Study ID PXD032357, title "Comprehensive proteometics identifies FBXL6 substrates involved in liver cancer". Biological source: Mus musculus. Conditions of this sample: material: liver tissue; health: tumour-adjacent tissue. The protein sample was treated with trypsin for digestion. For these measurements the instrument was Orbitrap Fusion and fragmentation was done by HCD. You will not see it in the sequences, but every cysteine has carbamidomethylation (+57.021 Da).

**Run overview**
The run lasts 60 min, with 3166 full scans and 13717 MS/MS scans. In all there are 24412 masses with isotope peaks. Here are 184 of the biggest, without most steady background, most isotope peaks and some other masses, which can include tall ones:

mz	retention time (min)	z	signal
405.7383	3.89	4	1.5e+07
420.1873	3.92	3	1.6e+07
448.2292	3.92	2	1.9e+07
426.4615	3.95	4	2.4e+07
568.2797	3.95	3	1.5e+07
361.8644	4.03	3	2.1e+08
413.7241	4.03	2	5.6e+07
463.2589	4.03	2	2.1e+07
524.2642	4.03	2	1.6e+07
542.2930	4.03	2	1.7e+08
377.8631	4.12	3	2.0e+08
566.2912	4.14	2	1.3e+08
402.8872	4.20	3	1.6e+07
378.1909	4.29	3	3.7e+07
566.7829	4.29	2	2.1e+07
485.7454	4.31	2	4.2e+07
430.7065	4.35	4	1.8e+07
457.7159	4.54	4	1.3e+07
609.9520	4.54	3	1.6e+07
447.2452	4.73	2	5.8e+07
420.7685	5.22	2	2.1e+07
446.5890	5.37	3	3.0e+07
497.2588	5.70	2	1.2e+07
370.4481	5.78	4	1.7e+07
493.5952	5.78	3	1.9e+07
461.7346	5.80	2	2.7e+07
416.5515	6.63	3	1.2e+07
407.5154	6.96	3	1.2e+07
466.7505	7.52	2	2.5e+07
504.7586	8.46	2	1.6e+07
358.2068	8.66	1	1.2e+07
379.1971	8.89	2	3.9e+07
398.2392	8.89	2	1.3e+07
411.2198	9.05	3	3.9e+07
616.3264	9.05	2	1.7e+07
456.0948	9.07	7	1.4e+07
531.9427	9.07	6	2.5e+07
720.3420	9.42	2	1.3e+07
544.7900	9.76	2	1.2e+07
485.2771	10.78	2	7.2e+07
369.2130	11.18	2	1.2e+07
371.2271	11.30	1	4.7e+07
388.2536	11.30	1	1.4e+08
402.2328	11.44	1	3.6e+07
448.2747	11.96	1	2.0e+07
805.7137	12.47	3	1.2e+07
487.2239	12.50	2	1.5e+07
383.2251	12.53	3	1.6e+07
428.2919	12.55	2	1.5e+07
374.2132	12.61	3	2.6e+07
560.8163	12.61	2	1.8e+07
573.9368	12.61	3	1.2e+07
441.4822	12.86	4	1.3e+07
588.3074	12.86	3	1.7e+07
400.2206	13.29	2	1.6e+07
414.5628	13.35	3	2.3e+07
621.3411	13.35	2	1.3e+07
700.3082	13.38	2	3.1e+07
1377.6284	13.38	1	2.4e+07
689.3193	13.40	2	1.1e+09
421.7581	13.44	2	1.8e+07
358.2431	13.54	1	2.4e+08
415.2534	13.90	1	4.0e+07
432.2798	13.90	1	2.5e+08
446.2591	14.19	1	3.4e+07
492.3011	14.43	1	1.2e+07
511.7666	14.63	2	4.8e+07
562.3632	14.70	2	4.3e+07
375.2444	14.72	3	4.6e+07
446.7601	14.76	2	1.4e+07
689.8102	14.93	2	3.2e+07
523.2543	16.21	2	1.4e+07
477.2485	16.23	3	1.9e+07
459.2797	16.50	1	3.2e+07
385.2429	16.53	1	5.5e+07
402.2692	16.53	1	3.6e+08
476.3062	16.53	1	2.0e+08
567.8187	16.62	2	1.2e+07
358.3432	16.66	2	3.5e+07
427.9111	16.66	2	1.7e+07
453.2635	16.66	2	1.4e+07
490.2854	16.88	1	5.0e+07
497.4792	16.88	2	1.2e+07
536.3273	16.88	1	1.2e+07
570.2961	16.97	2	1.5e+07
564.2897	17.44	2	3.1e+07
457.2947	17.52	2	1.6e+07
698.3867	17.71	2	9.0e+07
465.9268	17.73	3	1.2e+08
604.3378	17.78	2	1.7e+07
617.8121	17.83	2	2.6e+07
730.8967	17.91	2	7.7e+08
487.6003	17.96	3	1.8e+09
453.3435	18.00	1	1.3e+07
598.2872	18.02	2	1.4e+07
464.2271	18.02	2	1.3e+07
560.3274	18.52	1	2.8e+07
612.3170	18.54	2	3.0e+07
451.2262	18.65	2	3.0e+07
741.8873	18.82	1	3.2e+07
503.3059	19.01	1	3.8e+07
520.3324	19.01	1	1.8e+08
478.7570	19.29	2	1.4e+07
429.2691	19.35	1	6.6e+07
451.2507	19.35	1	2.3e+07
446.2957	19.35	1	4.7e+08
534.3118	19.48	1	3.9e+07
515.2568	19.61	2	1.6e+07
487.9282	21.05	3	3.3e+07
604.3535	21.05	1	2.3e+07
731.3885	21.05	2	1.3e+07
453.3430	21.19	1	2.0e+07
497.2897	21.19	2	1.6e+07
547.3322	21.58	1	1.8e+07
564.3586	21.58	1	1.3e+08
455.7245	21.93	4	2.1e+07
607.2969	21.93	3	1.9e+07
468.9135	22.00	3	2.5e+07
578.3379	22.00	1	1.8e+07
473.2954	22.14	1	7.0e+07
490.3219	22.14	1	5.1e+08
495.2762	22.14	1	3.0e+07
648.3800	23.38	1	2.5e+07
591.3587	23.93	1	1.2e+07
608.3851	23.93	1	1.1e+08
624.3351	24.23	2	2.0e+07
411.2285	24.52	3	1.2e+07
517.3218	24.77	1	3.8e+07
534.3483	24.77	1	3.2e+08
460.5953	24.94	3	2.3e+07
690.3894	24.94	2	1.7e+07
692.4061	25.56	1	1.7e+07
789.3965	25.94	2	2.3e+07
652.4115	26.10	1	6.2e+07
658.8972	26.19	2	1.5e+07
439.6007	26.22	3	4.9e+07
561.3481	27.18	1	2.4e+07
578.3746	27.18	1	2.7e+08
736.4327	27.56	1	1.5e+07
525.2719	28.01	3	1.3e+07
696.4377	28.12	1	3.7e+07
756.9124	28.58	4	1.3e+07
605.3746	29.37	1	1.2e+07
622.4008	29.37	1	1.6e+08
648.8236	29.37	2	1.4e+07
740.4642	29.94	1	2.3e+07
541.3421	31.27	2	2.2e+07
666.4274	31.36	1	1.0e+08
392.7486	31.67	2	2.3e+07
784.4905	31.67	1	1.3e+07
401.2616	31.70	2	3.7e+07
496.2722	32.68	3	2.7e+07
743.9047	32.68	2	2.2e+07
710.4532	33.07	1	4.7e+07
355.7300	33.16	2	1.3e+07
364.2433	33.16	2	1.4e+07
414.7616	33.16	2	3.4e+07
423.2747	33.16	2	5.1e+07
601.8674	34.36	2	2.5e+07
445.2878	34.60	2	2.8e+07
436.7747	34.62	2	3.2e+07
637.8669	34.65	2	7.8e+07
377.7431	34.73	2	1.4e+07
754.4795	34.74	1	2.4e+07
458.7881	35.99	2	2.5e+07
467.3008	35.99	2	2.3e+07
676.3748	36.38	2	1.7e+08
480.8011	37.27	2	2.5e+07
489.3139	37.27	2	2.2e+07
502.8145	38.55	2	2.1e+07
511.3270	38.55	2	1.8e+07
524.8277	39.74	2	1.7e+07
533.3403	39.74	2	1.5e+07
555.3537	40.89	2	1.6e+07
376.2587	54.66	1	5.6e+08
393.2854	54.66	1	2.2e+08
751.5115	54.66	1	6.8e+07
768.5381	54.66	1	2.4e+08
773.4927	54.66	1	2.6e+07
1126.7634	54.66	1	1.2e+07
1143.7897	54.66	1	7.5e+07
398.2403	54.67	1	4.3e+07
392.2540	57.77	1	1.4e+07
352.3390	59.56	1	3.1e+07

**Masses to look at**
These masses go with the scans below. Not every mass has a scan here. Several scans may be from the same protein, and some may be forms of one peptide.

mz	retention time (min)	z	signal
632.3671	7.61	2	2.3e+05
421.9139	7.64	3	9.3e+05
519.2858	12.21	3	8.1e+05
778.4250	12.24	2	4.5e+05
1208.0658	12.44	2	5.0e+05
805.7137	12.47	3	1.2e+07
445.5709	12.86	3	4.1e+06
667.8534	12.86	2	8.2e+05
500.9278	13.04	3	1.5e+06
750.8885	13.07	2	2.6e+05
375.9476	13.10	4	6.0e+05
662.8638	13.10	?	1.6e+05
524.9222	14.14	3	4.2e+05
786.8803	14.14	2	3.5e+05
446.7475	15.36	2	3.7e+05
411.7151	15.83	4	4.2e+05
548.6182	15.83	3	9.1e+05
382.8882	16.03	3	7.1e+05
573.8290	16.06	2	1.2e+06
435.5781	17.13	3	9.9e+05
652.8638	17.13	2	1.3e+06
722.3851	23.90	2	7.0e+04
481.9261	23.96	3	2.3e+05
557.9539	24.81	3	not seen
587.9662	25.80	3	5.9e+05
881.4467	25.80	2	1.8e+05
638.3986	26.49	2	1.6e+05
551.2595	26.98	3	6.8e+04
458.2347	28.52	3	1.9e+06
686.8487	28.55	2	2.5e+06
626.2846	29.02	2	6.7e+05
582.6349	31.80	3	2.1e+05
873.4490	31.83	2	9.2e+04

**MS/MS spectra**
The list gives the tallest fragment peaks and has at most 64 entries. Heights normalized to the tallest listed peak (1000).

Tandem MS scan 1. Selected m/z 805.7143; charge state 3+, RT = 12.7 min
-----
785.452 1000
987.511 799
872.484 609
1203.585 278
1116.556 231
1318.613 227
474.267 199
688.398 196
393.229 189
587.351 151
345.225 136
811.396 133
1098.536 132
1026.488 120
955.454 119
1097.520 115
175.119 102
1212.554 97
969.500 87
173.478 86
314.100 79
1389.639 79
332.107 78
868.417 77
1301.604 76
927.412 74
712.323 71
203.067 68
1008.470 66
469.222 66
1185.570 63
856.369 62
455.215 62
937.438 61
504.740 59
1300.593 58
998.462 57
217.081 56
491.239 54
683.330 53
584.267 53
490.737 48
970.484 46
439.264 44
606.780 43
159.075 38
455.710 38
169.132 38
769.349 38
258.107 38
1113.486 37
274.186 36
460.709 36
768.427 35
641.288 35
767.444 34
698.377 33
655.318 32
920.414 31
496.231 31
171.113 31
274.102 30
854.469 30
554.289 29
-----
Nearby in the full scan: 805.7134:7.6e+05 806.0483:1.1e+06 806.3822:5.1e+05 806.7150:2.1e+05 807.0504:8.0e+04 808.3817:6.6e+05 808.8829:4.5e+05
Candidate: VPK(gg)DEQGSAADSEDSPTIEAVR
Reliability: 99%
Source protein: Delta-aminolevulinic acid dehydratase (Alad, P10518)
Peak annotations: 175.119 y1; 274.186 y2; 345.225 y3; 474.267 y4; 587.351 y5; 688.398 y6; 785.452 y7; 393.229 y7^2+; 872.484 y8; 987.511 y9; 1116.556 y10; 1203.585 y11; 1318.613 y12; 1389.639 y13; 439.264 b3; 554.289 b4; 683.330 b5; 811.396 b6; 868.417 b7; 955.454 b8; 1026.488 b9; 1097.520 b10; 1212.554 b11; 606.780 b11^2+; 767.444 y7-H2O; 768.427 y7-NH3; 854.469 y8-H2O; 969.500 y9-H2O; 970.484 y9-NH3; 1098.536 y10-H2O; 1185.570 y11-H2O; 1300.593 y12-H2O; 937.438 b8-H2O; 469.222 b8-H2O^2+; 1008.470 b9-H2O; 504.740 b9-H2O^2+; 641.288 b12-H2O^2+; 169.132 a2; 159.075 internal SA; 171.113 internal AV; 203.067 internal DS; 217.081 internal SE; 258.107 internal EQ; 274.102 internal ADS; 314.100 internal DSE-H2O; 332.107 internal DSE; 584.267 internal PK(gg)DE; 712.323 internal PK(gg)DEQ; 769.349 internal PK(gg)DEQG; 1301.604 y12-H2O M+1

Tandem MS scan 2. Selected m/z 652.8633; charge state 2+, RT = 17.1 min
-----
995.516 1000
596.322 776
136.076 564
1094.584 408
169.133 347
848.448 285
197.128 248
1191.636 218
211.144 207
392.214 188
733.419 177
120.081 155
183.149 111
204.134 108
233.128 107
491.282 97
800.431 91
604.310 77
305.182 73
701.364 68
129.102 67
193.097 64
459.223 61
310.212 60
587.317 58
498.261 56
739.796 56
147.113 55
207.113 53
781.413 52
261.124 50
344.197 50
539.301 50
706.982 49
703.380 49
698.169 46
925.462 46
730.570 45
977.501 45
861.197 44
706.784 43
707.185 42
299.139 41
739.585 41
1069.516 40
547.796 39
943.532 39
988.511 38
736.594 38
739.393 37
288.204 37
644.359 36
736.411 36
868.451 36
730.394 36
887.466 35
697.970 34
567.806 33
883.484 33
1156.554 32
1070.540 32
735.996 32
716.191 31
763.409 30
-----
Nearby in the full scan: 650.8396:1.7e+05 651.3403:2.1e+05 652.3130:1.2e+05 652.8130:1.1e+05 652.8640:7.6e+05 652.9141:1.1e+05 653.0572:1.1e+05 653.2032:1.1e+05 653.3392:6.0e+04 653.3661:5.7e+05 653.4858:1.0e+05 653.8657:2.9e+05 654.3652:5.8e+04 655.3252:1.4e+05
Candidate: IPVFDK(gg)VSTGK
Reliability: 99%
Source protein: Cytochrome P450 2C40 (Cyp2c40, P56657)
Peak annotations: 147.113 y1; 204.134 y2; 305.182 y3; 392.214 y4; 491.282 y5; 733.419 y6; 848.448 y7; 995.516 y8; 498.261 y8^2+; 1094.584 y9; 547.796 y9^2+; 1191.636 y10; 596.322 y10^2+; 211.144 b2; 310.212 b3; 129.102 y1-H2O; 977.501 y8-H2O; 587.317 y10-H2O^2+; 183.149 a2; 169.133 internal PV-CO; 197.128 internal PV; 344.197 internal PVF; 459.223 internal PVFD; 604.310 internal VFDK(gg); 701.364 internal PVFDK(gg); 800.431 internal PVFDK(gg)V; 120.081 imm. F

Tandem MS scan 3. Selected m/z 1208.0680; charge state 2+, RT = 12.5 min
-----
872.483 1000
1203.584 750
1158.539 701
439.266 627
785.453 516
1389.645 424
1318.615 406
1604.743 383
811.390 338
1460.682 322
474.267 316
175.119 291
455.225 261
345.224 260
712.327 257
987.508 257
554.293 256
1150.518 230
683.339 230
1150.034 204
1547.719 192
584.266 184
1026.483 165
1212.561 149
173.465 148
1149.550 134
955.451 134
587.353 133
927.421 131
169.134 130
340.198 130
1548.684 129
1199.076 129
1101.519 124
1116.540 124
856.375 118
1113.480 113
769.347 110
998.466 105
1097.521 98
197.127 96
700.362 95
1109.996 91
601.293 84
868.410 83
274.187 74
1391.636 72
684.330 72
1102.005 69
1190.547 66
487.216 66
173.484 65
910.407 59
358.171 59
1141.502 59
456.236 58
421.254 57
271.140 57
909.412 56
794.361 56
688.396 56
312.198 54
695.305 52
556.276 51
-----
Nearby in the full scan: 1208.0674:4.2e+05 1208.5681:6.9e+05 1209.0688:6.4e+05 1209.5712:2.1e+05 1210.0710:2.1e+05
Same neutral mass as scan 1, in a different charge state and at about the same time. Recurring here: scan 1's y6, y7, y8, y9, y10, y11, y12 and y13.
Candidate: VPK(gg)DEQGSAADSEDSPTIEAVR
Reliability: 99%
Source protein: Delta-aminolevulinic acid dehydratase (Alad, P10518)
Peak annotations: 175.119 y1; 274.187 y2; 345.224 y3; 474.267 y4; 587.353 y5; 688.396 y6; 785.453 y7; 872.483 y8; 987.508 y9; 1116.540 y10; 1203.584 y11; 1318.615 y12; 1389.645 y13; 1460.682 y14; 1547.719 y15; 1604.743 y16; 1109.996 y20^2+; 1158.539 y21^2+; 197.127 b2; 439.266 b3; 554.293 b4; 683.339 b5; 811.390 b6; 868.410 b7; 955.451 b8; 1026.483 b9; 1097.521 b10; 1212.561 b11; 1150.034 y21-NH3^2+; 421.254 b3-H2O; 794.361 b6-NH3; 169.134 a2; 1199.076 parent-H2O^2+; 340.198 internal PK(gg); 358.171 internal K(gg)D; 455.225 internal PK(gg)D; 487.216 internal K(gg)DE; 584.266 internal PK(gg)DE; 712.327 internal PK(gg)DEQ; 769.347 internal PK(gg)DEQG

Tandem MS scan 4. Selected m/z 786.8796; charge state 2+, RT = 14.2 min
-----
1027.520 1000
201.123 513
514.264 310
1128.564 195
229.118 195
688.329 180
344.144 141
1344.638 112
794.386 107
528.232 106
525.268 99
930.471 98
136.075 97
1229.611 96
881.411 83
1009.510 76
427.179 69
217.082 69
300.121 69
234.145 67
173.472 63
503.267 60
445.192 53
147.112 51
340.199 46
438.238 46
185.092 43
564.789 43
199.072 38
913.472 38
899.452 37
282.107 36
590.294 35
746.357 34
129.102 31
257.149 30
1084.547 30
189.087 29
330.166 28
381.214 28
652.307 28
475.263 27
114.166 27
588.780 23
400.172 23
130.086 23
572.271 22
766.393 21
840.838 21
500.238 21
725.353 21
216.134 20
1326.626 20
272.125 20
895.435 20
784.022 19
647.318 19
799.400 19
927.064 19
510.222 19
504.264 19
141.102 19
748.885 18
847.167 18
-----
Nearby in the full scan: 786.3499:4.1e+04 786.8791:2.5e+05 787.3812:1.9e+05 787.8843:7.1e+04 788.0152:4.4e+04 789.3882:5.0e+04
Candidate: DIDTTPK(gg)YSGFSK
Reliability: 99%
Source protein: a variant or close relative of Cytochrome P450 2C40 (Cyp2c40, P56657)
Peak annotations: 147.112 y1; 234.145 y2; 381.214 y3; 438.238 y4; 525.268 y5; 688.329 y6; 930.471 y7; 1027.520 y8; 514.264 y8^2+; 1128.564 y9; 564.789 y9^2+; 1229.611 y10; 1344.638 y11; 229.118 b2; 344.144 b3; 445.192 b4; 129.102 y1-H2O; 130.086 y1-NH3; 216.134 y2-H2O; 1009.510 y8-H2O; 1326.626 y11-H2O; 427.179 b4-H2O; 528.232 b5-H2O; 201.123 a2; 189.087 internal DT-CO; 199.072 internal DT-H2O; 217.082 internal DT; 330.166 internal IDT; 340.199 internal PK(gg); 590.294 internal PK(gg)YS; 647.318 internal PK(gg)YSG; 794.386 internal PK(gg)YSGF; 136.075 imm. Y

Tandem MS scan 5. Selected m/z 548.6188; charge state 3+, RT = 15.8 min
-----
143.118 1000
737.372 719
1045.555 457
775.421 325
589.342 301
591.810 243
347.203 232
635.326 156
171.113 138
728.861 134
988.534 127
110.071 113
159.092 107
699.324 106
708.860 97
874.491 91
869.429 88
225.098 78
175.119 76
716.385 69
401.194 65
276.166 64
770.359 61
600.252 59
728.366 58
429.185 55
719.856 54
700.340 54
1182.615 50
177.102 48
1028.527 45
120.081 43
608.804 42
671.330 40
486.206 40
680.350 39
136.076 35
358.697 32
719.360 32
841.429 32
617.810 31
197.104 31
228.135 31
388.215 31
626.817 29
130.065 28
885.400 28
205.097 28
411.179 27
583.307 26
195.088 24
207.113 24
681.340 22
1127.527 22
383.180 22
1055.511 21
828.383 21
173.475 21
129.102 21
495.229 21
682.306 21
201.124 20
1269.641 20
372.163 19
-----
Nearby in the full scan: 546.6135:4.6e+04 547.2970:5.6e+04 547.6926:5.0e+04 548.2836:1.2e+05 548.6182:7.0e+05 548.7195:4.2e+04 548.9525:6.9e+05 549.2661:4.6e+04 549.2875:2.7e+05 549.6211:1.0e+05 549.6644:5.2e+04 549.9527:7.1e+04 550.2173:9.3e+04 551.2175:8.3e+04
Candidate: GIGFSHGNVWK(gg)ATR
Reliability: 99%
Source protein: Cytochrome P450 2C40 (Cyp2c40, P56657)
Peak annotations: 175.119 y1; 276.166 y2; 347.203 y3; 589.342 y4; 775.421 y5; 388.215 y5^2+; 874.491 y6; 988.534 y7; 1045.555 y8; 1182.615 y9; 591.810 y9^2+; 1269.641 y10; 635.326 y10^2+; 708.860 y11^2+; 737.372 y12^2+; 171.113 b2; 228.135 b3; 770.359 b8; 869.429 b9; 1055.511 b10; 1028.527 y8-NH3; 626.817 y10-NH3^2+; 728.366 y12-H2O^2+; 728.861 y12-NH3^2+; 143.118 a2; 841.429 a9; 177.102 internal GF-CO; 195.088 internal HG; 197.104 internal SH-CO; 205.097 internal GF; 225.098 internal SH; 110.071 imm. H; 120.081 imm. F; 159.092 imm. W

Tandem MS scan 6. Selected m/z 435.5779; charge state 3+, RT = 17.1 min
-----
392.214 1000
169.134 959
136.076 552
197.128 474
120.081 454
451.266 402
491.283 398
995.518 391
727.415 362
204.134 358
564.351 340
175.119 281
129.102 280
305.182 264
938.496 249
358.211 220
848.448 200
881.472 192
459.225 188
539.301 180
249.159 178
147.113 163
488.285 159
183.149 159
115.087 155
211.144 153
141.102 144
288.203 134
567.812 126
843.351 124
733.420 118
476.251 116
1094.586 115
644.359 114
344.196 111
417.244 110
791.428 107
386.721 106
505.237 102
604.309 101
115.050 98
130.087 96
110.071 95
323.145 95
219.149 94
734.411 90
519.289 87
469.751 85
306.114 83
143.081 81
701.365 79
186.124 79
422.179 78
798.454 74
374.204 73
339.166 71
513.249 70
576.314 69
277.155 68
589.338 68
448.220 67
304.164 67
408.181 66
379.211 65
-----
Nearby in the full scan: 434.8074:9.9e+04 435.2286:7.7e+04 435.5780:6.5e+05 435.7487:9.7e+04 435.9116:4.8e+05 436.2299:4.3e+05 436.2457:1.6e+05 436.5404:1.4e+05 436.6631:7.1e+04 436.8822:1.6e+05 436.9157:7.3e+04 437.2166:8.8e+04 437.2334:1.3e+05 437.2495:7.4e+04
Same neutral mass as scan 2, at another charge and at about the same time. Shared peaks include scan 2's y2, y3, y4, y5, y6, y7, y8 and y9.
Candidate: IPVFDK(gg)VSTGK
Reliability: 99%
Source protein: Cytochrome P450 2C40 (Cyp2c40, P56657)
Peak annotations: 147.113 y1; 204.134 y2; 305.182 y3; 392.214 y4; 491.283 y5; 733.420 y6; 848.448 y7; 995.518 y8; 1094.586 y9; 211.144 b2; 129.102 y1-H2O; 130.087 y1-NH3; 186.124 y2-H2O; 374.204 y4-H2O; 358.211 y6-H2O^2+; 183.149 a2; 344.196 internal PVF; 459.225 internal PVFD; 505.237 internal FDK(gg); 604.309 internal VFDK(gg); 701.365 internal PVFDK(gg); 120.081 imm. F

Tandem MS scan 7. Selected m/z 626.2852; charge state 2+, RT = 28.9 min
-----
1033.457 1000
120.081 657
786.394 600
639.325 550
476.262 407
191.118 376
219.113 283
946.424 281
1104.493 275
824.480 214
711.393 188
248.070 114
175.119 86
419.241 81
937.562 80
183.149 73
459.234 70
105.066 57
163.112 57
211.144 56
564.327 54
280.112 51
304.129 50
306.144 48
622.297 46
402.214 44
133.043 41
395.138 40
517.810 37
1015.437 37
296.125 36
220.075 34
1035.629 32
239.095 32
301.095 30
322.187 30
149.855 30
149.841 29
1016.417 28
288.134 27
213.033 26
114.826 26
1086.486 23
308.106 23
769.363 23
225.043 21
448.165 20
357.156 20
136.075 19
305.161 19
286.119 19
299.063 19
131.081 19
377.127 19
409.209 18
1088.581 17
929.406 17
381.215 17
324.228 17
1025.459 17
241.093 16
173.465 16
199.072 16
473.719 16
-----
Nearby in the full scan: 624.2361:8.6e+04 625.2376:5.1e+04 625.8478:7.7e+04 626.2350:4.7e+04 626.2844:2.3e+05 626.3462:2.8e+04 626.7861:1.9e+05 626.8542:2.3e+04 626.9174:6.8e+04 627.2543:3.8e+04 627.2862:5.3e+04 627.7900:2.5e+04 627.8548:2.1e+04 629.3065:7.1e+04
Candidate: FASCFYGPFR
Reliability: 99%
Source protein: Delta-aminolevulinic acid dehydratase (Alad, P10518)
Peak annotations: 175.119 y1; 322.187 y2; 419.241 y3; 476.262 y4; 639.325 y5; 786.394 y6; 946.424 y7; 473.719 y7^2+; 1033.457 y8; 1104.493 y9; 219.113 b2; 306.144 b3; 305.161 y2-NH3; 402.214 y3-NH3; 459.234 y4-NH3; 622.297 y5-NH3; 769.363 y6-NH3; 1015.437 y8-H2O; 1086.486 y9-H2O; 288.134 b3-H2O; 448.165 b4-H2O; 191.118 a2; 220.075 internal SC-CO; 248.070 internal SC; 280.112 internal CF-CO; 308.106 internal CF; 377.127 internal SCF-H2O; 395.138 internal SCF; 120.081 imm. F; 133.043 imm. C(cam); 136.075 imm. Y

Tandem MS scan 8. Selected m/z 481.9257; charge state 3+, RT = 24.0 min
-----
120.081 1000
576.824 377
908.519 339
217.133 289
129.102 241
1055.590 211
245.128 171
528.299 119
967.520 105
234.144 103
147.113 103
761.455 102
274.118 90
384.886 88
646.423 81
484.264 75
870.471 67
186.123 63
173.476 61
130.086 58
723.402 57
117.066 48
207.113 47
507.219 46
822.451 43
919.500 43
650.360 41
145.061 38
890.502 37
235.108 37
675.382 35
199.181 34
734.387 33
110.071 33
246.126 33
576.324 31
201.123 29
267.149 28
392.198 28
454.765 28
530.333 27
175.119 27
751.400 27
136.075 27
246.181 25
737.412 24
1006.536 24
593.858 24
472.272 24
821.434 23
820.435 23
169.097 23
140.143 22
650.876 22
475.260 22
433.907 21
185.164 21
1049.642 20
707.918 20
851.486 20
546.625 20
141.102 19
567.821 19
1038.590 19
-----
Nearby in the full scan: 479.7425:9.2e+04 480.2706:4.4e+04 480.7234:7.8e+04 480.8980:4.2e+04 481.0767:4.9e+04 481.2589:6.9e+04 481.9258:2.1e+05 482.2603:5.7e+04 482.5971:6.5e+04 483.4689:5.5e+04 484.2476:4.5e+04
Candidate: GSFPFFDKVSKGK
Reliability: 99%
Source protein: a variant or close relative of Cytochrome P450 2C40 (Cyp2c40, P56657)
Peak annotations: 147.113 y1; 646.423 y6; 761.455 y7; 908.519 y8; 454.765 y8^2+; 1055.590 y9; 528.299 y9^2+; 576.824 y10^2+; 384.886 y10^3+; 650.360 y11^2+; 433.907 y11^3+; 145.061 b2; 129.102 y1-H2O; 130.086 y1-NH3; 186.123 y2-H2O; 890.502 y8-H2O; 567.821 y10-H2O^2+; 274.118 b3-H2O; 117.066 a2; 207.113 internal SF-CO; 217.133 internal FP-CO; 235.108 internal SF; 245.128 internal FP; 392.198 internal FPF; 734.387 internal PFFDKV; 120.081 imm. F

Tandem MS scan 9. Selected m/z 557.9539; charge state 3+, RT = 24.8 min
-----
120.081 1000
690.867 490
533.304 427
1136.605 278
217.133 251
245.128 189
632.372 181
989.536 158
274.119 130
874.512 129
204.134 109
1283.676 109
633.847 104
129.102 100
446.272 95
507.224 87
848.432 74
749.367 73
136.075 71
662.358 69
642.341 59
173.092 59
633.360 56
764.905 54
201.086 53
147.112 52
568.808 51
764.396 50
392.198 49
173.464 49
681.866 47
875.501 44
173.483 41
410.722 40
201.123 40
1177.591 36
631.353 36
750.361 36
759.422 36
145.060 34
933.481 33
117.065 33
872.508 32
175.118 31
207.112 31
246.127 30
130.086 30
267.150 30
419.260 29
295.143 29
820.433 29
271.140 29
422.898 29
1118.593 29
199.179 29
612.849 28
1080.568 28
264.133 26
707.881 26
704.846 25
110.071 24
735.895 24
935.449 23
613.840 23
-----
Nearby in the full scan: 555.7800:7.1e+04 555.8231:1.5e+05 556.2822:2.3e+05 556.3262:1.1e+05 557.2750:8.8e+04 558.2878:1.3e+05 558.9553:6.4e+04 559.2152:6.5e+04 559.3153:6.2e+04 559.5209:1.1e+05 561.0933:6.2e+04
Compared with scan 8, the neutral mass is about 228.08 Da heavier. The peaks in common include that scan's b2 and y1. Shifted by that mass, divided by the ion's charge: scan 8's y6 to 874.512, y7 to 989.536, y8 to 1136.605, y8^2+ to 568.808, y9 to 1283.676.
Candidate: GSFPFFDK(gg)VSK(gg)GK
Reliability: 90%
Source protein: a variant or close relative of Cytochrome P450 2C40 (Cyp2c40, P56657)
Peak annotations: 147.112 y1; 204.134 y2; 446.272 y3; 533.304 y4; 632.372 y5; 874.512 y6; 989.536 y7; 1136.605 y8; 568.808 y8^2+; 1283.676 y9; 642.341 y9^2+; 690.867 y10^2+; 764.396 y11^2+; 145.060 b2; 129.102 y1-H2O; 130.086 y1-NH3; 1118.593 y8-H2O; 681.866 y10-H2O^2+; 274.119 b3-H2O; 117.065 a2; 264.133 a3; 217.133 internal FP-CO; 245.128 internal FP; 267.150 internal FF-CO; 295.143 internal FF; 392.198 internal FPF; 507.224 internal PFFD; 848.432 internal PFFDK(gg)V; 120.081 imm. F

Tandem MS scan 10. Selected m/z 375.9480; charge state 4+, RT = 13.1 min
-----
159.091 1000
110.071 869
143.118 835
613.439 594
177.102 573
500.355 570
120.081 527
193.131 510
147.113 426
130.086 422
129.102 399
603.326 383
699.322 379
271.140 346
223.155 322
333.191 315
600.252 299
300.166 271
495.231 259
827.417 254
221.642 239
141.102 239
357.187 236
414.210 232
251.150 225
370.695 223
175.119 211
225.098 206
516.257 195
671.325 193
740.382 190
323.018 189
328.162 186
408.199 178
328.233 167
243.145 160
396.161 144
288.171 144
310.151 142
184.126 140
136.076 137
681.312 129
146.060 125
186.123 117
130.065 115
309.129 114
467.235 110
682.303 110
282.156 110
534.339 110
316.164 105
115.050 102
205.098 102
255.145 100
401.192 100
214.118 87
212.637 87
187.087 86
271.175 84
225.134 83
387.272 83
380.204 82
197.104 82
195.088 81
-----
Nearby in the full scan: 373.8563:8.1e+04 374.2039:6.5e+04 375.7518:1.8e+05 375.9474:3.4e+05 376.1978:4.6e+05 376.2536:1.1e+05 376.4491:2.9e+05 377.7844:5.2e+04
Candidate: GK(gg)GIGFSHGNVWK
Reliability: 99%
Source protein: Cytochrome P450 2C40 (Cyp2c40, P56657)
Peak annotations: 147.113 y1; 333.191 y2; 603.326 y5; 740.382 y6; 370.695 y6^2+; 827.417 y7; 414.210 y7^2+; 516.257 y9^2+; 300.166 b2; 357.187 b3; 129.102 y1-H2O; 130.086 y1-NH3; 316.164 y2-NH3; 282.156 b2-H2O; 255.145 b5-H2O^2+; 271.140 internal GNV; 309.129 internal HGN; 396.161 internal SHGN; 408.199 internal HGNV; 110.071 imm. H; 120.081 imm. F; 159.091 imm. W

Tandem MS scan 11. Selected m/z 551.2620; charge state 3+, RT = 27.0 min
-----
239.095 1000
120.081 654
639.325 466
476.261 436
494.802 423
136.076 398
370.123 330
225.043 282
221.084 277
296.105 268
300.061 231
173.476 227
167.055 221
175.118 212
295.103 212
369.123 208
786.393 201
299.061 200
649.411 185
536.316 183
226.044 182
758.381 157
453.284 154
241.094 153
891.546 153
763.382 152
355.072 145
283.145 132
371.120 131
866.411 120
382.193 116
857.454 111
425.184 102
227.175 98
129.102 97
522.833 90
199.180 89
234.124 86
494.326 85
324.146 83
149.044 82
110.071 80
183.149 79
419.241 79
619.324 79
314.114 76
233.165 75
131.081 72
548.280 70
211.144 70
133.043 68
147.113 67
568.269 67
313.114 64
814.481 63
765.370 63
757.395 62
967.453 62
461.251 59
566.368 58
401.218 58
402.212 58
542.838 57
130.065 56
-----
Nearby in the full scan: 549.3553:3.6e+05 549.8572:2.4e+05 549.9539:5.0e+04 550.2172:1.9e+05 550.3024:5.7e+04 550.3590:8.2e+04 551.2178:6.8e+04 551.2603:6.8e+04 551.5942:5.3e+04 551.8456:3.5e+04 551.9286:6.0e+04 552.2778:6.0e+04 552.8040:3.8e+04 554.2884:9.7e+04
Against scan 7, this peptide measures about 400.21 Da heavier. Recurring here: that scan's y1, y3, y4, y5 and y6. Moved by the same mass: that scan's b2 to 619.324 (b5 here).
Candidate: SAK(gg)FASCFYGPFR
Reliability: 99%
Source protein: Delta-aminolevulinic acid dehydratase (Alad, P10518)
Peak annotations: 175.118 y1; 419.241 y3; 476.261 y4; 639.325 y5; 786.393 y6; 401.218 b3; 548.280 b4; 619.324 b5; 402.212 y3-NH3; 425.184 b7-NH3^2+; 131.081 a2; 461.251 internal AK(gg)F; 120.081 imm. F; 133.043 imm. C(cam); 136.076 imm. Y

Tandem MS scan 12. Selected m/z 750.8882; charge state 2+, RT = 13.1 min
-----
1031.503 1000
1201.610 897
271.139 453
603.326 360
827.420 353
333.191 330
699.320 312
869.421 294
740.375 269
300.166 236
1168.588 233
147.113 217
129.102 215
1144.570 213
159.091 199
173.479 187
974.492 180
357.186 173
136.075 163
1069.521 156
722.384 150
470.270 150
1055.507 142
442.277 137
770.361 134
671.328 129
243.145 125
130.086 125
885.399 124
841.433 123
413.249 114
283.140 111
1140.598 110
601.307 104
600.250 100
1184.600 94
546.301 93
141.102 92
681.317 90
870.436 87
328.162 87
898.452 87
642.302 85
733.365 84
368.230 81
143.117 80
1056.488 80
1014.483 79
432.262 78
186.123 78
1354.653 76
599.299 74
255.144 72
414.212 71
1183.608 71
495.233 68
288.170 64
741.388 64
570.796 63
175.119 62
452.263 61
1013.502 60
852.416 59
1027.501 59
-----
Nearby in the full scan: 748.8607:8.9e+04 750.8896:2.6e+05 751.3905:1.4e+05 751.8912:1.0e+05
Same neutral mass as scan 10, at another charge and at about the same time. The peaks in common include that scan's b2, b3, y1, y2, y5, y6, y7 and y7^2+.
Candidate: GK(gg)GIGFSHGNVWK
Reliability: 99%
Source protein: Cytochrome P450 2C40 (Cyp2c40, P56657)
Peak annotations: 147.113 y1; 333.191 y2; 432.262 y3; 546.301 y4; 603.326 y5; 740.375 y6; 827.420 y7; 414.212 y7^2+; 974.492 y8; 1031.503 y9; 1144.570 y10; 1201.610 y11; 601.307 y11^2+; 722.384 y12^2+; 300.166 b2; 357.186 b3; 470.270 b4; 898.452 b8; 1069.521 b10; 1168.588 b11; 1354.653 b12; 129.102 y1-H2O; 130.086 y1-NH3; 1013.502 y9-H2O; 1014.483 y9-NH3; 1183.608 y11-H2O; 1184.600 y11-NH3; 283.140 b2-NH3; 452.263 b4-H2O; 442.277 a4; 271.139 internal GNV; 413.249 internal K(gg)GI; 159.091 imm. W

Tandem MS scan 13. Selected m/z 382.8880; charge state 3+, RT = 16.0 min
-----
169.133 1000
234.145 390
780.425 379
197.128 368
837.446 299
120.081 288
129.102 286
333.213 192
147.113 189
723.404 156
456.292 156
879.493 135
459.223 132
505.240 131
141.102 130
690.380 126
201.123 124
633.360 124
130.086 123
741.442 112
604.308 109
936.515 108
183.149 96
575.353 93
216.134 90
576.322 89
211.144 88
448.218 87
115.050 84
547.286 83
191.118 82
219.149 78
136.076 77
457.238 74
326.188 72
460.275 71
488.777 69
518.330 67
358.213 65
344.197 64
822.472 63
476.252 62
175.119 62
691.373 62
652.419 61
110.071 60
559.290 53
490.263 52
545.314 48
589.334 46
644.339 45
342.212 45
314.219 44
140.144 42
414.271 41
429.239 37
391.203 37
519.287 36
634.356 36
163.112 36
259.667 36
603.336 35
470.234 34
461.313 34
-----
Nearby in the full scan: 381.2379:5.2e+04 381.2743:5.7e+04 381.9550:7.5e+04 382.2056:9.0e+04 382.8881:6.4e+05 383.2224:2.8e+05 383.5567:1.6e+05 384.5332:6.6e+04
Candidate: IPVFDK(gg)VSK
Reliability: 99%
Source protein: a variant or close relative of Cytochrome P450 2C40 (Cyp2c40, P56657)
Peak annotations: 147.113 y1; 234.145 y2; 333.213 y3; 575.353 y4; 690.380 y5; 837.446 y6; 936.515 y7; 211.144 b2; 129.102 y1-H2O; 130.086 y1-NH3; 216.134 y2-H2O; 183.149 a2; 344.197 internal PVF; 457.238 internal DK(gg)V; 459.223 internal PVFD; 505.240 internal FDK(gg); 604.308 internal VFDK(gg); 120.081 imm. F

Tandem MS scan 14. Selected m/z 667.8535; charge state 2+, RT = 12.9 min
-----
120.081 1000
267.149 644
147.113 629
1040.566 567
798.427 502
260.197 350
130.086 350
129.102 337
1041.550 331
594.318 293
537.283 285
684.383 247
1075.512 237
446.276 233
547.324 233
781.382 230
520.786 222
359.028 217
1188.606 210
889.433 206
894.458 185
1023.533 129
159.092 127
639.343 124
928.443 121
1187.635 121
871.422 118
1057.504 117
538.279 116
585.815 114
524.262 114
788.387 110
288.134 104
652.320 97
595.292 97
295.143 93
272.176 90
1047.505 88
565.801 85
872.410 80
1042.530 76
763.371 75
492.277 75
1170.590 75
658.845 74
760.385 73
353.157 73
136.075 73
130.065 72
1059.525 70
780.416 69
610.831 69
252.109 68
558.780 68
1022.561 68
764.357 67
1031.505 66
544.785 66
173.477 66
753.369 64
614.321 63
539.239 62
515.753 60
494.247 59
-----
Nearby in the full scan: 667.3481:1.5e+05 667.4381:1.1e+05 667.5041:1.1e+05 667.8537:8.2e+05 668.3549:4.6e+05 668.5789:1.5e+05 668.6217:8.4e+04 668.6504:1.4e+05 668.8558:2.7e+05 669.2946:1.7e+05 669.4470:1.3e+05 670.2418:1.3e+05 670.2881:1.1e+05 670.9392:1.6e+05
Candidate: FFK(gg)NHTWIK
Reliability: 99%
Source protein: a variant or close relative of Cytochrome P450 2C40 (Cyp2c40, P56657)
Peak annotations: 147.113 y1; 260.197 y2; 446.276 y3; 547.324 y4; 684.383 y5; 798.427 y6; 1040.566 y7; 520.786 y7^2+; 1187.635 y8; 594.318 y8^2+; 295.143 b2; 537.283 b3; 788.387 b5; 889.433 b6; 1075.512 b7; 1188.606 b8; 129.102 y1-H2O; 130.086 y1-NH3; 780.416 y6-H2O; 1022.561 y7-H2O; 1023.533 y7-NH3; 871.422 b6-H2O; 872.410 b6-NH3; 1057.504 b7-H2O; 1170.590 b8-H2O; 267.149 a2; 760.385 a5; 658.845 parent-H2O^2+; 252.109 internal NH; 288.134 internal TW; 353.157 internal NHT; 494.247 internal K(gg)NH; 538.279 internal HTWI; 539.239 internal NHTW; 595.292 internal K(gg)NHT; 120.081 imm. F; 159.092 imm. W

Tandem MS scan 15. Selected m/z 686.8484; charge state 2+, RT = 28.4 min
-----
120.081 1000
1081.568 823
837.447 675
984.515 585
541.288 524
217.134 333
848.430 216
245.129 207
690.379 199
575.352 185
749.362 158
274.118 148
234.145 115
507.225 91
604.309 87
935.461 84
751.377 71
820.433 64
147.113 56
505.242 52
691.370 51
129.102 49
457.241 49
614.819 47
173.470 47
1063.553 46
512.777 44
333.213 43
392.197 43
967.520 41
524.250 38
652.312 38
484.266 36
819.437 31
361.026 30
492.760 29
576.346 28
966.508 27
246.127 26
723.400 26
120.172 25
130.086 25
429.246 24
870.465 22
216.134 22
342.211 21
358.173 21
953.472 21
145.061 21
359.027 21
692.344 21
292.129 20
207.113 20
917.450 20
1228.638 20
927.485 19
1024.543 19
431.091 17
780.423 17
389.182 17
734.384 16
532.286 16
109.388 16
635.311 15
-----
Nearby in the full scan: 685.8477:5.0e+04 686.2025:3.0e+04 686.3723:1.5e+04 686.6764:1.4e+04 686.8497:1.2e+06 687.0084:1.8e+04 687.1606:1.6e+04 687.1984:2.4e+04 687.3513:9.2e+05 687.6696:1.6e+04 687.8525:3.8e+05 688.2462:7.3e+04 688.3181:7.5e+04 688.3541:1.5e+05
Compared with scan 9, the neutral mass is about 299.16 Da lighter. Shared peaks include that scan's b2 and y1. Shifted by that mass: scan 9's y4 to 234.145 (y2 here), y5 to 333.213 (y3 here), y6 to 575.352 (y4 here), y7 to 690.379 (y5 here), y8 to 837.447 (y6 here).
Candidate: GSFPFFDK(gg)VSK
Reliability: 99%
Source protein: a variant or close relative of Cytochrome P450 2C40 (Cyp2c40, P56657)
Peak annotations: 147.113 y1; 234.145 y2; 333.213 y3; 575.352 y4; 690.379 y5; 837.447 y6; 984.515 y7; 492.760 y7^2+; 1081.568 y8; 541.288 y8^2+; 1228.638 y9; 614.819 y9^2+; 145.061 b2; 292.129 b3; 389.182 b4; 129.102 y1-H2O; 130.086 y1-NH3; 216.134 y2-H2O; 819.437 y6-H2O; 966.508 y7-H2O; 1063.553 y8-H2O; 532.286 y8-H2O^2+; 274.118 b3-H2O; 217.134 internal FP-CO; 245.129 internal FP; 342.211 internal K(gg)V; 358.173 internal DK(gg); 392.197 internal FPF; 429.246 internal K(gg)VS; 457.241 internal DK(gg)V; 505.242 internal FDK(gg); 507.225 internal PFFD; 604.309 internal FDK(gg)V; 652.312 internal FFDK(gg); 749.362 internal PFFDK(gg); 848.430 internal PFFDK(gg)V; 120.081 imm. F

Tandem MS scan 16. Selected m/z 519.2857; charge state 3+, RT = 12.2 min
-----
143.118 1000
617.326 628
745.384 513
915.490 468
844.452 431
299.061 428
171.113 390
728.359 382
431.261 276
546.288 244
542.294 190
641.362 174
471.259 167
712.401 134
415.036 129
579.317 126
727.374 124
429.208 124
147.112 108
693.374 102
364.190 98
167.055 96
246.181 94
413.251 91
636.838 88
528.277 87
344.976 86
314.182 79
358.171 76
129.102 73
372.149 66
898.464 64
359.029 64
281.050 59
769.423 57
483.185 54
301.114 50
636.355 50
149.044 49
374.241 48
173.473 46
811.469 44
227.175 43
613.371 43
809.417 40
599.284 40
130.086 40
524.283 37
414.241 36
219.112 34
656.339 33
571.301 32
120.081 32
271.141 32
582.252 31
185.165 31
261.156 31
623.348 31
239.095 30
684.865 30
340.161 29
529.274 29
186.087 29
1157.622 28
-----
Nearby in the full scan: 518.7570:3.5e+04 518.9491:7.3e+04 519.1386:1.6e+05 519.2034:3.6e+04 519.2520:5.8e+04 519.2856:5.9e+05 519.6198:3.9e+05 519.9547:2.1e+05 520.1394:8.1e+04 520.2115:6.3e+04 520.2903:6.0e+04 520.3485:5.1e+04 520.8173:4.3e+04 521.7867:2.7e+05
Candidate: AVLDK(gg)AVQADGQVK
Reliability: 99%
Source protein: Programmed cell death 6-interacting protein (Pdcd6ip, Q9WU78)
Peak annotations: 147.112 y1; 246.181 y2; 374.241 y3; 431.261 y4; 546.288 y5; 617.326 y6; 745.384 y7; 844.452 y8; 915.490 y9; 1157.622 y10; 579.317 y10^2+; 693.374 y12^2+; 171.113 b2; 641.362 b5; 712.401 b6; 811.469 b7; 129.102 y1-H2O; 130.086 y1-NH3; 413.251 y4-H2O; 528.277 y5-H2O; 727.374 y7-H2O; 728.359 y7-NH3; 364.190 y7-H2O^2+; 898.464 y9-NH3; 684.865 y12-NH3^2+; 623.348 b5-H2O; 143.118 a2; 613.371 a5; 186.087 internal GQ; 301.114 internal DGQ; 314.182 internal K(gg)A; 358.171 internal DK(gg); 372.149 internal QADG; 429.208 internal DK(gg)A; 471.259 internal LDK(gg); 542.294 internal LDK(gg)A

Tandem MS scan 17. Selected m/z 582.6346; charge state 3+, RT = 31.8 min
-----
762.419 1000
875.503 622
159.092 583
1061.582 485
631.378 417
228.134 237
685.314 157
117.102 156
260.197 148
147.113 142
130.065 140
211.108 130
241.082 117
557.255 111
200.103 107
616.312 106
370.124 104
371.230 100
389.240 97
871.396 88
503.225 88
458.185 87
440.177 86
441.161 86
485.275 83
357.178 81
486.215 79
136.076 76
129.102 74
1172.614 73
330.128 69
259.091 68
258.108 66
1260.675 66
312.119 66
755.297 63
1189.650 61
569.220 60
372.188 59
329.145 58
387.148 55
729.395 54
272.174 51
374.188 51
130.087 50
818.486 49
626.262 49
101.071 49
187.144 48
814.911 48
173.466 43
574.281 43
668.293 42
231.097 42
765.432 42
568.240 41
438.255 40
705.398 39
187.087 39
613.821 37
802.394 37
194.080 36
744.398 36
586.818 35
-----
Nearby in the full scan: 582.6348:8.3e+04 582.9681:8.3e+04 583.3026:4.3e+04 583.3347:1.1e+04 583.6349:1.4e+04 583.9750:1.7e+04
Candidate: VQEEAQWLMK(gg)ELK
Reliability: 99%
Source protein: Cytochrome P450 2C40 (Cyp2c40, P56657)
Peak annotations: 147.113 y1; 260.197 y2; 389.240 y3; 631.378 y4; 762.419 y5; 875.503 y6; 438.255 y6^2+; 1061.582 y7; 1189.650 y8; 1260.675 y9; 228.134 b2; 357.178 b3; 486.215 b4; 557.255 b5; 685.314 b6; 871.396 b7; 129.102 y1-H2O; 130.087 y1-NH3; 371.230 y3-H2O; 1172.614 y8-NH3; 814.911 y12-H2O^2+; 211.108 b2-NH3; 668.293 b6-NH3; 200.103 internal AQ; 231.097 internal EE-CO; 241.082 internal EE-H2O; 258.108 internal QE; 259.091 internal EE; 312.119 internal EEA-H2O; 329.145 internal EAQ; 330.128 internal EEA; 372.188 internal K(gg)E; 374.188 internal MK(gg); 387.148 internal QEE; 458.185 internal QEEA; 485.275 internal K(gg)EL; 503.225 internal MK(gg)E; 616.312 internal LMK(gg)E; 101.071 imm. Q; 159.092 imm. W

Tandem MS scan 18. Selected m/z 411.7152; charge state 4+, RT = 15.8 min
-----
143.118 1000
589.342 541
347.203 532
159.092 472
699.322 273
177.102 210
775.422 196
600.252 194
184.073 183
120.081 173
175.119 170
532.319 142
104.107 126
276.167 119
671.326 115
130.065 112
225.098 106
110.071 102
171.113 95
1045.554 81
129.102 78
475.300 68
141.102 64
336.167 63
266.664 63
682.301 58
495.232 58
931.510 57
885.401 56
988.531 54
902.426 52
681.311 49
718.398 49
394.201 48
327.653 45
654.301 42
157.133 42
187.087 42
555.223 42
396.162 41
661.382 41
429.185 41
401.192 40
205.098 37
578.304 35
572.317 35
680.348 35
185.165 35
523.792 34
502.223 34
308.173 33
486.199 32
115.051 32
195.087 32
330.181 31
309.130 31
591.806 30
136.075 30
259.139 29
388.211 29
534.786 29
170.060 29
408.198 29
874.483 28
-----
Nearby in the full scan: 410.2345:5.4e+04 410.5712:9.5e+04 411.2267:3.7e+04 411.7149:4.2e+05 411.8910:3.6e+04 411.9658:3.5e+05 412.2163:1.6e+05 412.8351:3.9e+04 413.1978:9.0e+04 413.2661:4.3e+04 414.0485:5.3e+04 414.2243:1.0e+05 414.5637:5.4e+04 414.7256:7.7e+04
Same neutral mass as scan 5, at another charge and at about the same time. Shared peaks include that scan's y3, y4, y5, y5^2+, y6, y7, y8 and y9^2+.
Candidate: GIGFSHGNVWK(gg)ATR
Reliability: 99%
Source protein: Cytochrome P450 2C40 (Cyp2c40, P56657)
Peak annotations: 175.119 y1; 276.167 y2; 347.203 y3; 589.342 y4; 775.422 y5; 388.211 y5^2+; 874.483 y6; 988.531 y7; 330.181 y7^3+; 1045.554 y8; 591.806 y9^2+; 171.113 b2; 259.139 y2-NH3; 572.317 y4-NH3; 143.118 a2; 177.102 internal GF-CO; 195.087 internal HG; 205.098 internal GF; 225.098 internal SH; 309.130 internal HGN; 396.162 internal SHGN; 408.198 internal HGNV; 429.185 internal GFSH; 110.071 imm. H; 120.081 imm. F; 159.092 imm. W

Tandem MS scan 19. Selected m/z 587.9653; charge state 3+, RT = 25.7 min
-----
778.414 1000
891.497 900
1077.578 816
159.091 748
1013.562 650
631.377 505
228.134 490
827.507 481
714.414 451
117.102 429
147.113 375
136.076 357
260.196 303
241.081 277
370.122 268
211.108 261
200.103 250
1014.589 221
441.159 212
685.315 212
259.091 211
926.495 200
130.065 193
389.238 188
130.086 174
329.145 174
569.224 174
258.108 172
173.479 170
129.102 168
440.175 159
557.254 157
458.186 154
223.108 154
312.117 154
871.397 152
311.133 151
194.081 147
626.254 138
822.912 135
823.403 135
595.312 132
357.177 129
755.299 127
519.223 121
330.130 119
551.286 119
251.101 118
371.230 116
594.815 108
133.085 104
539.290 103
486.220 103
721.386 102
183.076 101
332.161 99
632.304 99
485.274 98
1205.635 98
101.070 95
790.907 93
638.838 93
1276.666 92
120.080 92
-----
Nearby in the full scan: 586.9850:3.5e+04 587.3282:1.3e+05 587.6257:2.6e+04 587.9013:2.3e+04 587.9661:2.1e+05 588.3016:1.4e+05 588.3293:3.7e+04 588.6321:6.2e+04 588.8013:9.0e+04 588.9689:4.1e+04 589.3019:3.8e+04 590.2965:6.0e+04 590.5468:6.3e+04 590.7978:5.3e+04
Against scan 17, this peptide measures about 15.99 Da heavier. Recurring here: scan 17's b4, b5, b6, b7, y1, y2, y3 and y4. Shifted by that mass: that scan's y5 to 778.414, y6 to 891.497, y7 to 1077.578, y8 to 1205.635, y9 to 1276.666.
Candidate: VQEEAQWLM(ox)K(gg)ELK
Reliability: 99%
Source protein: Cytochrome P450 2C40 (Cyp2c40, P56657)
Peak annotations: 147.113 y1; 260.196 y2; 389.238 y3; 631.377 y4; 778.414 y5; 891.497 y6; 1077.578 y7; 539.290 y7^2+; 1205.635 y8; 1276.666 y9; 638.838 y9^2+; 228.134 b2; 357.177 b3; 486.220 b4; 557.254 b5; 685.315 b6; 871.397 b7; 129.102 y1-H2O; 130.086 y1-NH3; 371.230 y3-H2O; 714.414 y5-CH4SO; 594.815 y8-NH3^2+; 822.912 y12-H2O^2+; 823.403 y12-NH3^2+; 211.108 b2-NH3; 200.103 internal AQ; 241.081 internal EE-H2O; 258.108 internal QE; 259.091 internal EE; 311.133 internal EAQ-H2O; 312.117 internal EEA-H2O; 329.145 internal EAQ; 330.130 internal EEA; 458.186 internal QEEA; 485.274 internal K(gg)EL; 519.223 internal M(ox)K(gg)E; 632.304 internal LM(ox)K(gg)E; 101.070 imm. Q; 159.091 imm. W; 595.312 y8-NH3^2+ M+1

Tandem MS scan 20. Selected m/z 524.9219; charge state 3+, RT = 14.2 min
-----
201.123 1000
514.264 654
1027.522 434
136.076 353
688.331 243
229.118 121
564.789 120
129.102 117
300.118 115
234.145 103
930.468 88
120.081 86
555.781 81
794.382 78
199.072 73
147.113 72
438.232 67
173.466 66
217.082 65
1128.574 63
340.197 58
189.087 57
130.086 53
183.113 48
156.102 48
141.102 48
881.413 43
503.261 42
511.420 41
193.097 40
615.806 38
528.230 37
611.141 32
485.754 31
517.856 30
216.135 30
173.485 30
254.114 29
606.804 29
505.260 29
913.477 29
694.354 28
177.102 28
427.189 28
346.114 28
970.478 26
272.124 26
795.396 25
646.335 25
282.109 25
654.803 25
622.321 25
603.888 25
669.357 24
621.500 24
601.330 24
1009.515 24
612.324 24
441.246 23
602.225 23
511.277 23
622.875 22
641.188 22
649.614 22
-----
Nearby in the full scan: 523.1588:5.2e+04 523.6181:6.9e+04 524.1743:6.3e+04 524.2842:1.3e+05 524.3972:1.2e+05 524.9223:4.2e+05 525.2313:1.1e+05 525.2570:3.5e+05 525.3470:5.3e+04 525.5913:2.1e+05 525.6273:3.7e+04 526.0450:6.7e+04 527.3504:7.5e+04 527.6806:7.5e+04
The same neutral mass as scan 4, in a different charge state and at about the same time. Shared peaks include scan 4's y2, y4, y6, y7, y8, y8^2+, y9 and y9^2+.
Candidate: DIDTTPK(gg)YSGFSK
Reliability: 99%
Source protein: a variant or close relative of Cytochrome P450 2C40 (Cyp2c40, P56657)
Peak annotations: 147.113 y1; 234.145 y2; 438.232 y4; 688.331 y6; 930.468 y7; 1027.522 y8; 514.264 y8^2+; 1128.574 y9; 564.789 y9^2+; 229.118 b2; 129.102 y1-H2O; 130.086 y1-NH3; 216.135 y2-H2O; 1009.515 y8-H2O; 505.260 y8-H2O^2+; 555.781 y9-H2O^2+; 606.804 y10-NH3^2+; 528.230 b5-H2O; 201.123 a2; 189.087 internal DT-CO; 199.072 internal DT-H2O; 217.082 internal DT; 340.197 internal PK(gg); 441.246 internal TPK(gg); 503.261 internal PK(gg)Y; 794.382 internal PK(gg)YSGF; 120.081 imm. F; 136.076 imm. Y

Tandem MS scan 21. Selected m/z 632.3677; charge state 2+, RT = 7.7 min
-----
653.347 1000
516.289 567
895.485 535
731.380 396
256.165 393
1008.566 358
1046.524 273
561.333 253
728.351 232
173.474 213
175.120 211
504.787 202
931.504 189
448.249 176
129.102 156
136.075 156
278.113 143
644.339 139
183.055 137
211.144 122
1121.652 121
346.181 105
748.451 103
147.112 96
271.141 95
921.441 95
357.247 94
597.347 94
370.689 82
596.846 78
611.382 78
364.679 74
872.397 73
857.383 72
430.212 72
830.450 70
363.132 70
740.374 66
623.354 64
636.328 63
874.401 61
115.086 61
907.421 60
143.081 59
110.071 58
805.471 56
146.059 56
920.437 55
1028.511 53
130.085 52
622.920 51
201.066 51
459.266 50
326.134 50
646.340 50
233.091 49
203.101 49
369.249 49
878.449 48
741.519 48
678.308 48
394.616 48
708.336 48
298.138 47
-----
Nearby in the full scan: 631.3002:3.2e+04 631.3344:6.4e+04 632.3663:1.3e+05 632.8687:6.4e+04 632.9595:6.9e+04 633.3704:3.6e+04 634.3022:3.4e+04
Candidate: AALLK(gg)HGLGNR
Reliability: 99%
Source protein: Delta-aminolevulinic acid dehydratase (Alad, P10518)
Peak annotations: 175.120 y1; 346.181 y3; 459.266 y4; 516.289 y5; 653.347 y6; 895.485 y7; 448.249 y7^2+; 1008.566 y8; 504.787 y8^2+; 1121.652 y9; 561.333 y9^2+; 596.846 y10^2+; 143.081 b2; 256.165 b3; 369.249 b4; 611.382 b5; 748.451 b6; 805.471 b7; 636.328 y6-NH3; 878.449 y7-NH3; 115.086 a2; 623.354 parent-H2O^2+; 110.071 imm. H; 597.347 y10^2+ M+1

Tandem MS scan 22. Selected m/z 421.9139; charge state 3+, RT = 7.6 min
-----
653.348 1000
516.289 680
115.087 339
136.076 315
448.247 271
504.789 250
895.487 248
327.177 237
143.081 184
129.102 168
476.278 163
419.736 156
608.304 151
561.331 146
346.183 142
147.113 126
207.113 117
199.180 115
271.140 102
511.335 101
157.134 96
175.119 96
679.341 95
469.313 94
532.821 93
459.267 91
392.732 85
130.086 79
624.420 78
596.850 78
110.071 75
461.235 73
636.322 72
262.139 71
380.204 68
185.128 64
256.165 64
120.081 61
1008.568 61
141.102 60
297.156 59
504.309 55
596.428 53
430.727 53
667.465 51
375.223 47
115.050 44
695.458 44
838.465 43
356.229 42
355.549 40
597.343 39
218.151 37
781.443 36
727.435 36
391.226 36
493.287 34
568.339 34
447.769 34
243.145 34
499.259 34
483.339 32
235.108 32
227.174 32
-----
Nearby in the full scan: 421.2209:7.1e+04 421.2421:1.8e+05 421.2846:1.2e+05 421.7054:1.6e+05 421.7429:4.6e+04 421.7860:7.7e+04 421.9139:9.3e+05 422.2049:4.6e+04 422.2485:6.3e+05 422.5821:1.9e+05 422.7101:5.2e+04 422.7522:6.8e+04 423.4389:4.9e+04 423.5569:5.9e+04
Same neutral mass as scan 21, in a different charge state and at about the same time. The peaks in common include that scan's y5, y6, y7, y7^2+, y8, y8^2+, y9^2+ and y10^2+.
Candidate: AALLK(gg)HGLGNR
Reliability: 99%
Source protein: Delta-aminolevulinic acid dehydratase (Alad, P10518)
Peak annotations: 175.119 y1; 346.183 y3; 459.267 y4; 516.289 y5; 653.348 y6; 327.177 y6^2+; 895.487 y7; 448.247 y7^2+; 1008.568 y8; 504.789 y8^2+; 561.331 y9^2+; 596.850 y10^2+; 143.081 b2; 256.165 b3; 499.259 y5-NH3; 636.322 y6-NH3; 115.087 a2; 157.134 internal AL-CO; 185.128 internal AL; 199.180 internal LL-CO; 227.174 internal LL; 356.229 internal LK(gg); 380.204 internal K(gg)H; 469.313 internal LLK(gg); 493.287 internal LK(gg)H; 110.071 imm. H

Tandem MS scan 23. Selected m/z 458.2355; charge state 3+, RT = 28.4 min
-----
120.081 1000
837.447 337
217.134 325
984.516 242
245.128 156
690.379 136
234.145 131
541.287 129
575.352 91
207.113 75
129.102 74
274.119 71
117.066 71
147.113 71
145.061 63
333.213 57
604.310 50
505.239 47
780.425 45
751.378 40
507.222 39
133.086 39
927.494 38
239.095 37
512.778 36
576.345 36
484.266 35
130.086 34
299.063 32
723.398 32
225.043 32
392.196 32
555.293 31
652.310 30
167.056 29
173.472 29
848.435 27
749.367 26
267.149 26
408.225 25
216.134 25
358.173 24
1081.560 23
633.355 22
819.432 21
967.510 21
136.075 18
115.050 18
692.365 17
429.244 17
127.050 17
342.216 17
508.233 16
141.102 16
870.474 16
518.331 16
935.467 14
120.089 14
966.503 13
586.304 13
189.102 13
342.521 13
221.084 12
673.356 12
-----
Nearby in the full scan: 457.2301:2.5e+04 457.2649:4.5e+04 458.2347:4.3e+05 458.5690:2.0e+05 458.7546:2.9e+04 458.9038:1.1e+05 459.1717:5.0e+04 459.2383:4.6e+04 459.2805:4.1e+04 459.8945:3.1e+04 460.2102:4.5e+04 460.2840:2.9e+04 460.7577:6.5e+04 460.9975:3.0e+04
Same neutral mass as scan 15, at another charge and at about the same time. Recurring here: scan 15's y2, y3, y4, y5, y6, y7, y8 and y8^2+.
Candidate: GSFPFFDK(gg)VSK
Reliability: 99%
Source protein: a variant or close relative of Cytochrome P450 2C40 (Cyp2c40, P56657)
Peak annotations: 147.113 y1; 234.145 y2; 333.213 y3; 575.352 y4; 690.379 y5; 837.447 y6; 984.516 y7; 1081.560 y8; 541.287 y8^2+; 145.061 b2; 129.102 y1-H2O; 130.086 y1-NH3; 216.134 y2-H2O; 673.356 y5-NH3; 819.432 y6-H2O; 966.503 y7-H2O; 127.050 b2-H2O; 274.119 b3-H2O; 117.066 a2; 217.134 internal FP-CO; 245.128 internal FP; 342.216 internal K(gg)V; 358.173 internal DK(gg); 392.196 internal FPF; 429.244 internal K(gg)VS; 505.239 internal FDK(gg); 507.222 internal PFFD; 604.310 internal FDK(gg)V; 652.310 internal FFDK(gg); 749.367 internal PFFDK(gg); 848.435 internal PFFDK(gg)V; 120.081 imm. F

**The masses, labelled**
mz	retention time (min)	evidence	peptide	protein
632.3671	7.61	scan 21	AALLK(gg)HGLGNR	Alad
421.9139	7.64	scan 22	AALLK(gg)HGLGNR	Alad
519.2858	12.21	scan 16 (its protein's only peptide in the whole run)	AVLDK(gg)AVQADGQVK	Pdcd6ip (rests on one peptide)
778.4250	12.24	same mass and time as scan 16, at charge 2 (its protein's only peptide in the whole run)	AVLDK(gg)AVQADGQVK	Pdcd6ip (rests on one peptide)
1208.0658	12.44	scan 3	VPK(gg)DEQGSAADSEDSPTIEAVR	Alad
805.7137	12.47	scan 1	VPK(gg)DEQGSAADSEDSPTIEAVR	Alad
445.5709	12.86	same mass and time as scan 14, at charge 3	FFK(gg)NHTWIK	a variant or close relative of Cyp2c40
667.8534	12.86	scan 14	FFK(gg)NHTWIK	a variant or close relative of Cyp2c40
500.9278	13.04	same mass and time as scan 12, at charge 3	GK(gg)GIGFSHGNVWK	Cyp2c40
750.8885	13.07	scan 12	GK(gg)GIGFSHGNVWK	Cyp2c40
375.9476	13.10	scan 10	GK(gg)GIGFSHGNVWK	Cyp2c40
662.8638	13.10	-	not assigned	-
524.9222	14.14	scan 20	DIDTTPK(gg)YSGFSK	a variant or close relative of Cyp2c40
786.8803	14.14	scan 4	DIDTTPK(gg)YSGFSK	a variant or close relative of Cyp2c40
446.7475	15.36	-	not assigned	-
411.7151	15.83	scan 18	GIGFSHGNVWK(gg)ATR	Cyp2c40
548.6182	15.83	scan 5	GIGFSHGNVWK(gg)ATR	Cyp2c40
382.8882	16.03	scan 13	IPVFDK(gg)VSK	a variant or close relative of Cyp2c40
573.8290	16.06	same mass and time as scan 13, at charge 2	IPVFDK(gg)VSK	a variant or close relative of Cyp2c40
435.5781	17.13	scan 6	IPVFDK(gg)VSTGK	Cyp2c40
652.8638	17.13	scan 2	IPVFDK(gg)VSTGK	Cyp2c40
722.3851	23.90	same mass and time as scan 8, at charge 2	GSFPFFDKVSKGK	a variant or close relative of Cyp2c40
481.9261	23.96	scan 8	GSFPFFDKVSKGK	a variant or close relative of Cyp2c40
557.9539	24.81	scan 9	GSFPFFDK(gg)VSK(gg)GK	a variant or close relative of Cyp2c40
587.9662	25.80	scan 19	VQEEAQWLM(ox)K(gg)ELK	Cyp2c40
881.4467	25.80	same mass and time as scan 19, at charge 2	VQEEAQWLM(ox)K(gg)ELK	Cyp2c40
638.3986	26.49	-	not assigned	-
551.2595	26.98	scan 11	SAK(gg)FASCFYGPFR	Alad
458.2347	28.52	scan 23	GSFPFFDK(gg)VSK	a variant or close relative of Cyp2c40
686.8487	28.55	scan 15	GSFPFFDK(gg)VSK	a variant or close relative of Cyp2c40
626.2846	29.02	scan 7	FASCFYGPFR	Alad
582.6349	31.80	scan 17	VQEEAQWLMK(gg)ELK	Cyp2c40
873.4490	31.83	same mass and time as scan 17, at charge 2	VQEEAQWLMK(gg)ELK	Cyp2c40

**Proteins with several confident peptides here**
- Scans 1, 3, 7, 11, 21 and 22: 4 peptides of Delta-aminolevulinic acid dehydratase (Alad, P10518). These scans cover residues 85-106, 180-190 and 197-209 of its 330 residues.
- Scans 2, 4, 5, 6, 8, 9, 10, 12, 13, 14, 15, 17, 18, 19, 20 and 23: 9 peptides of Cytochrome P450 2C40 (Cyp2c40, P56657) or of its close relatives.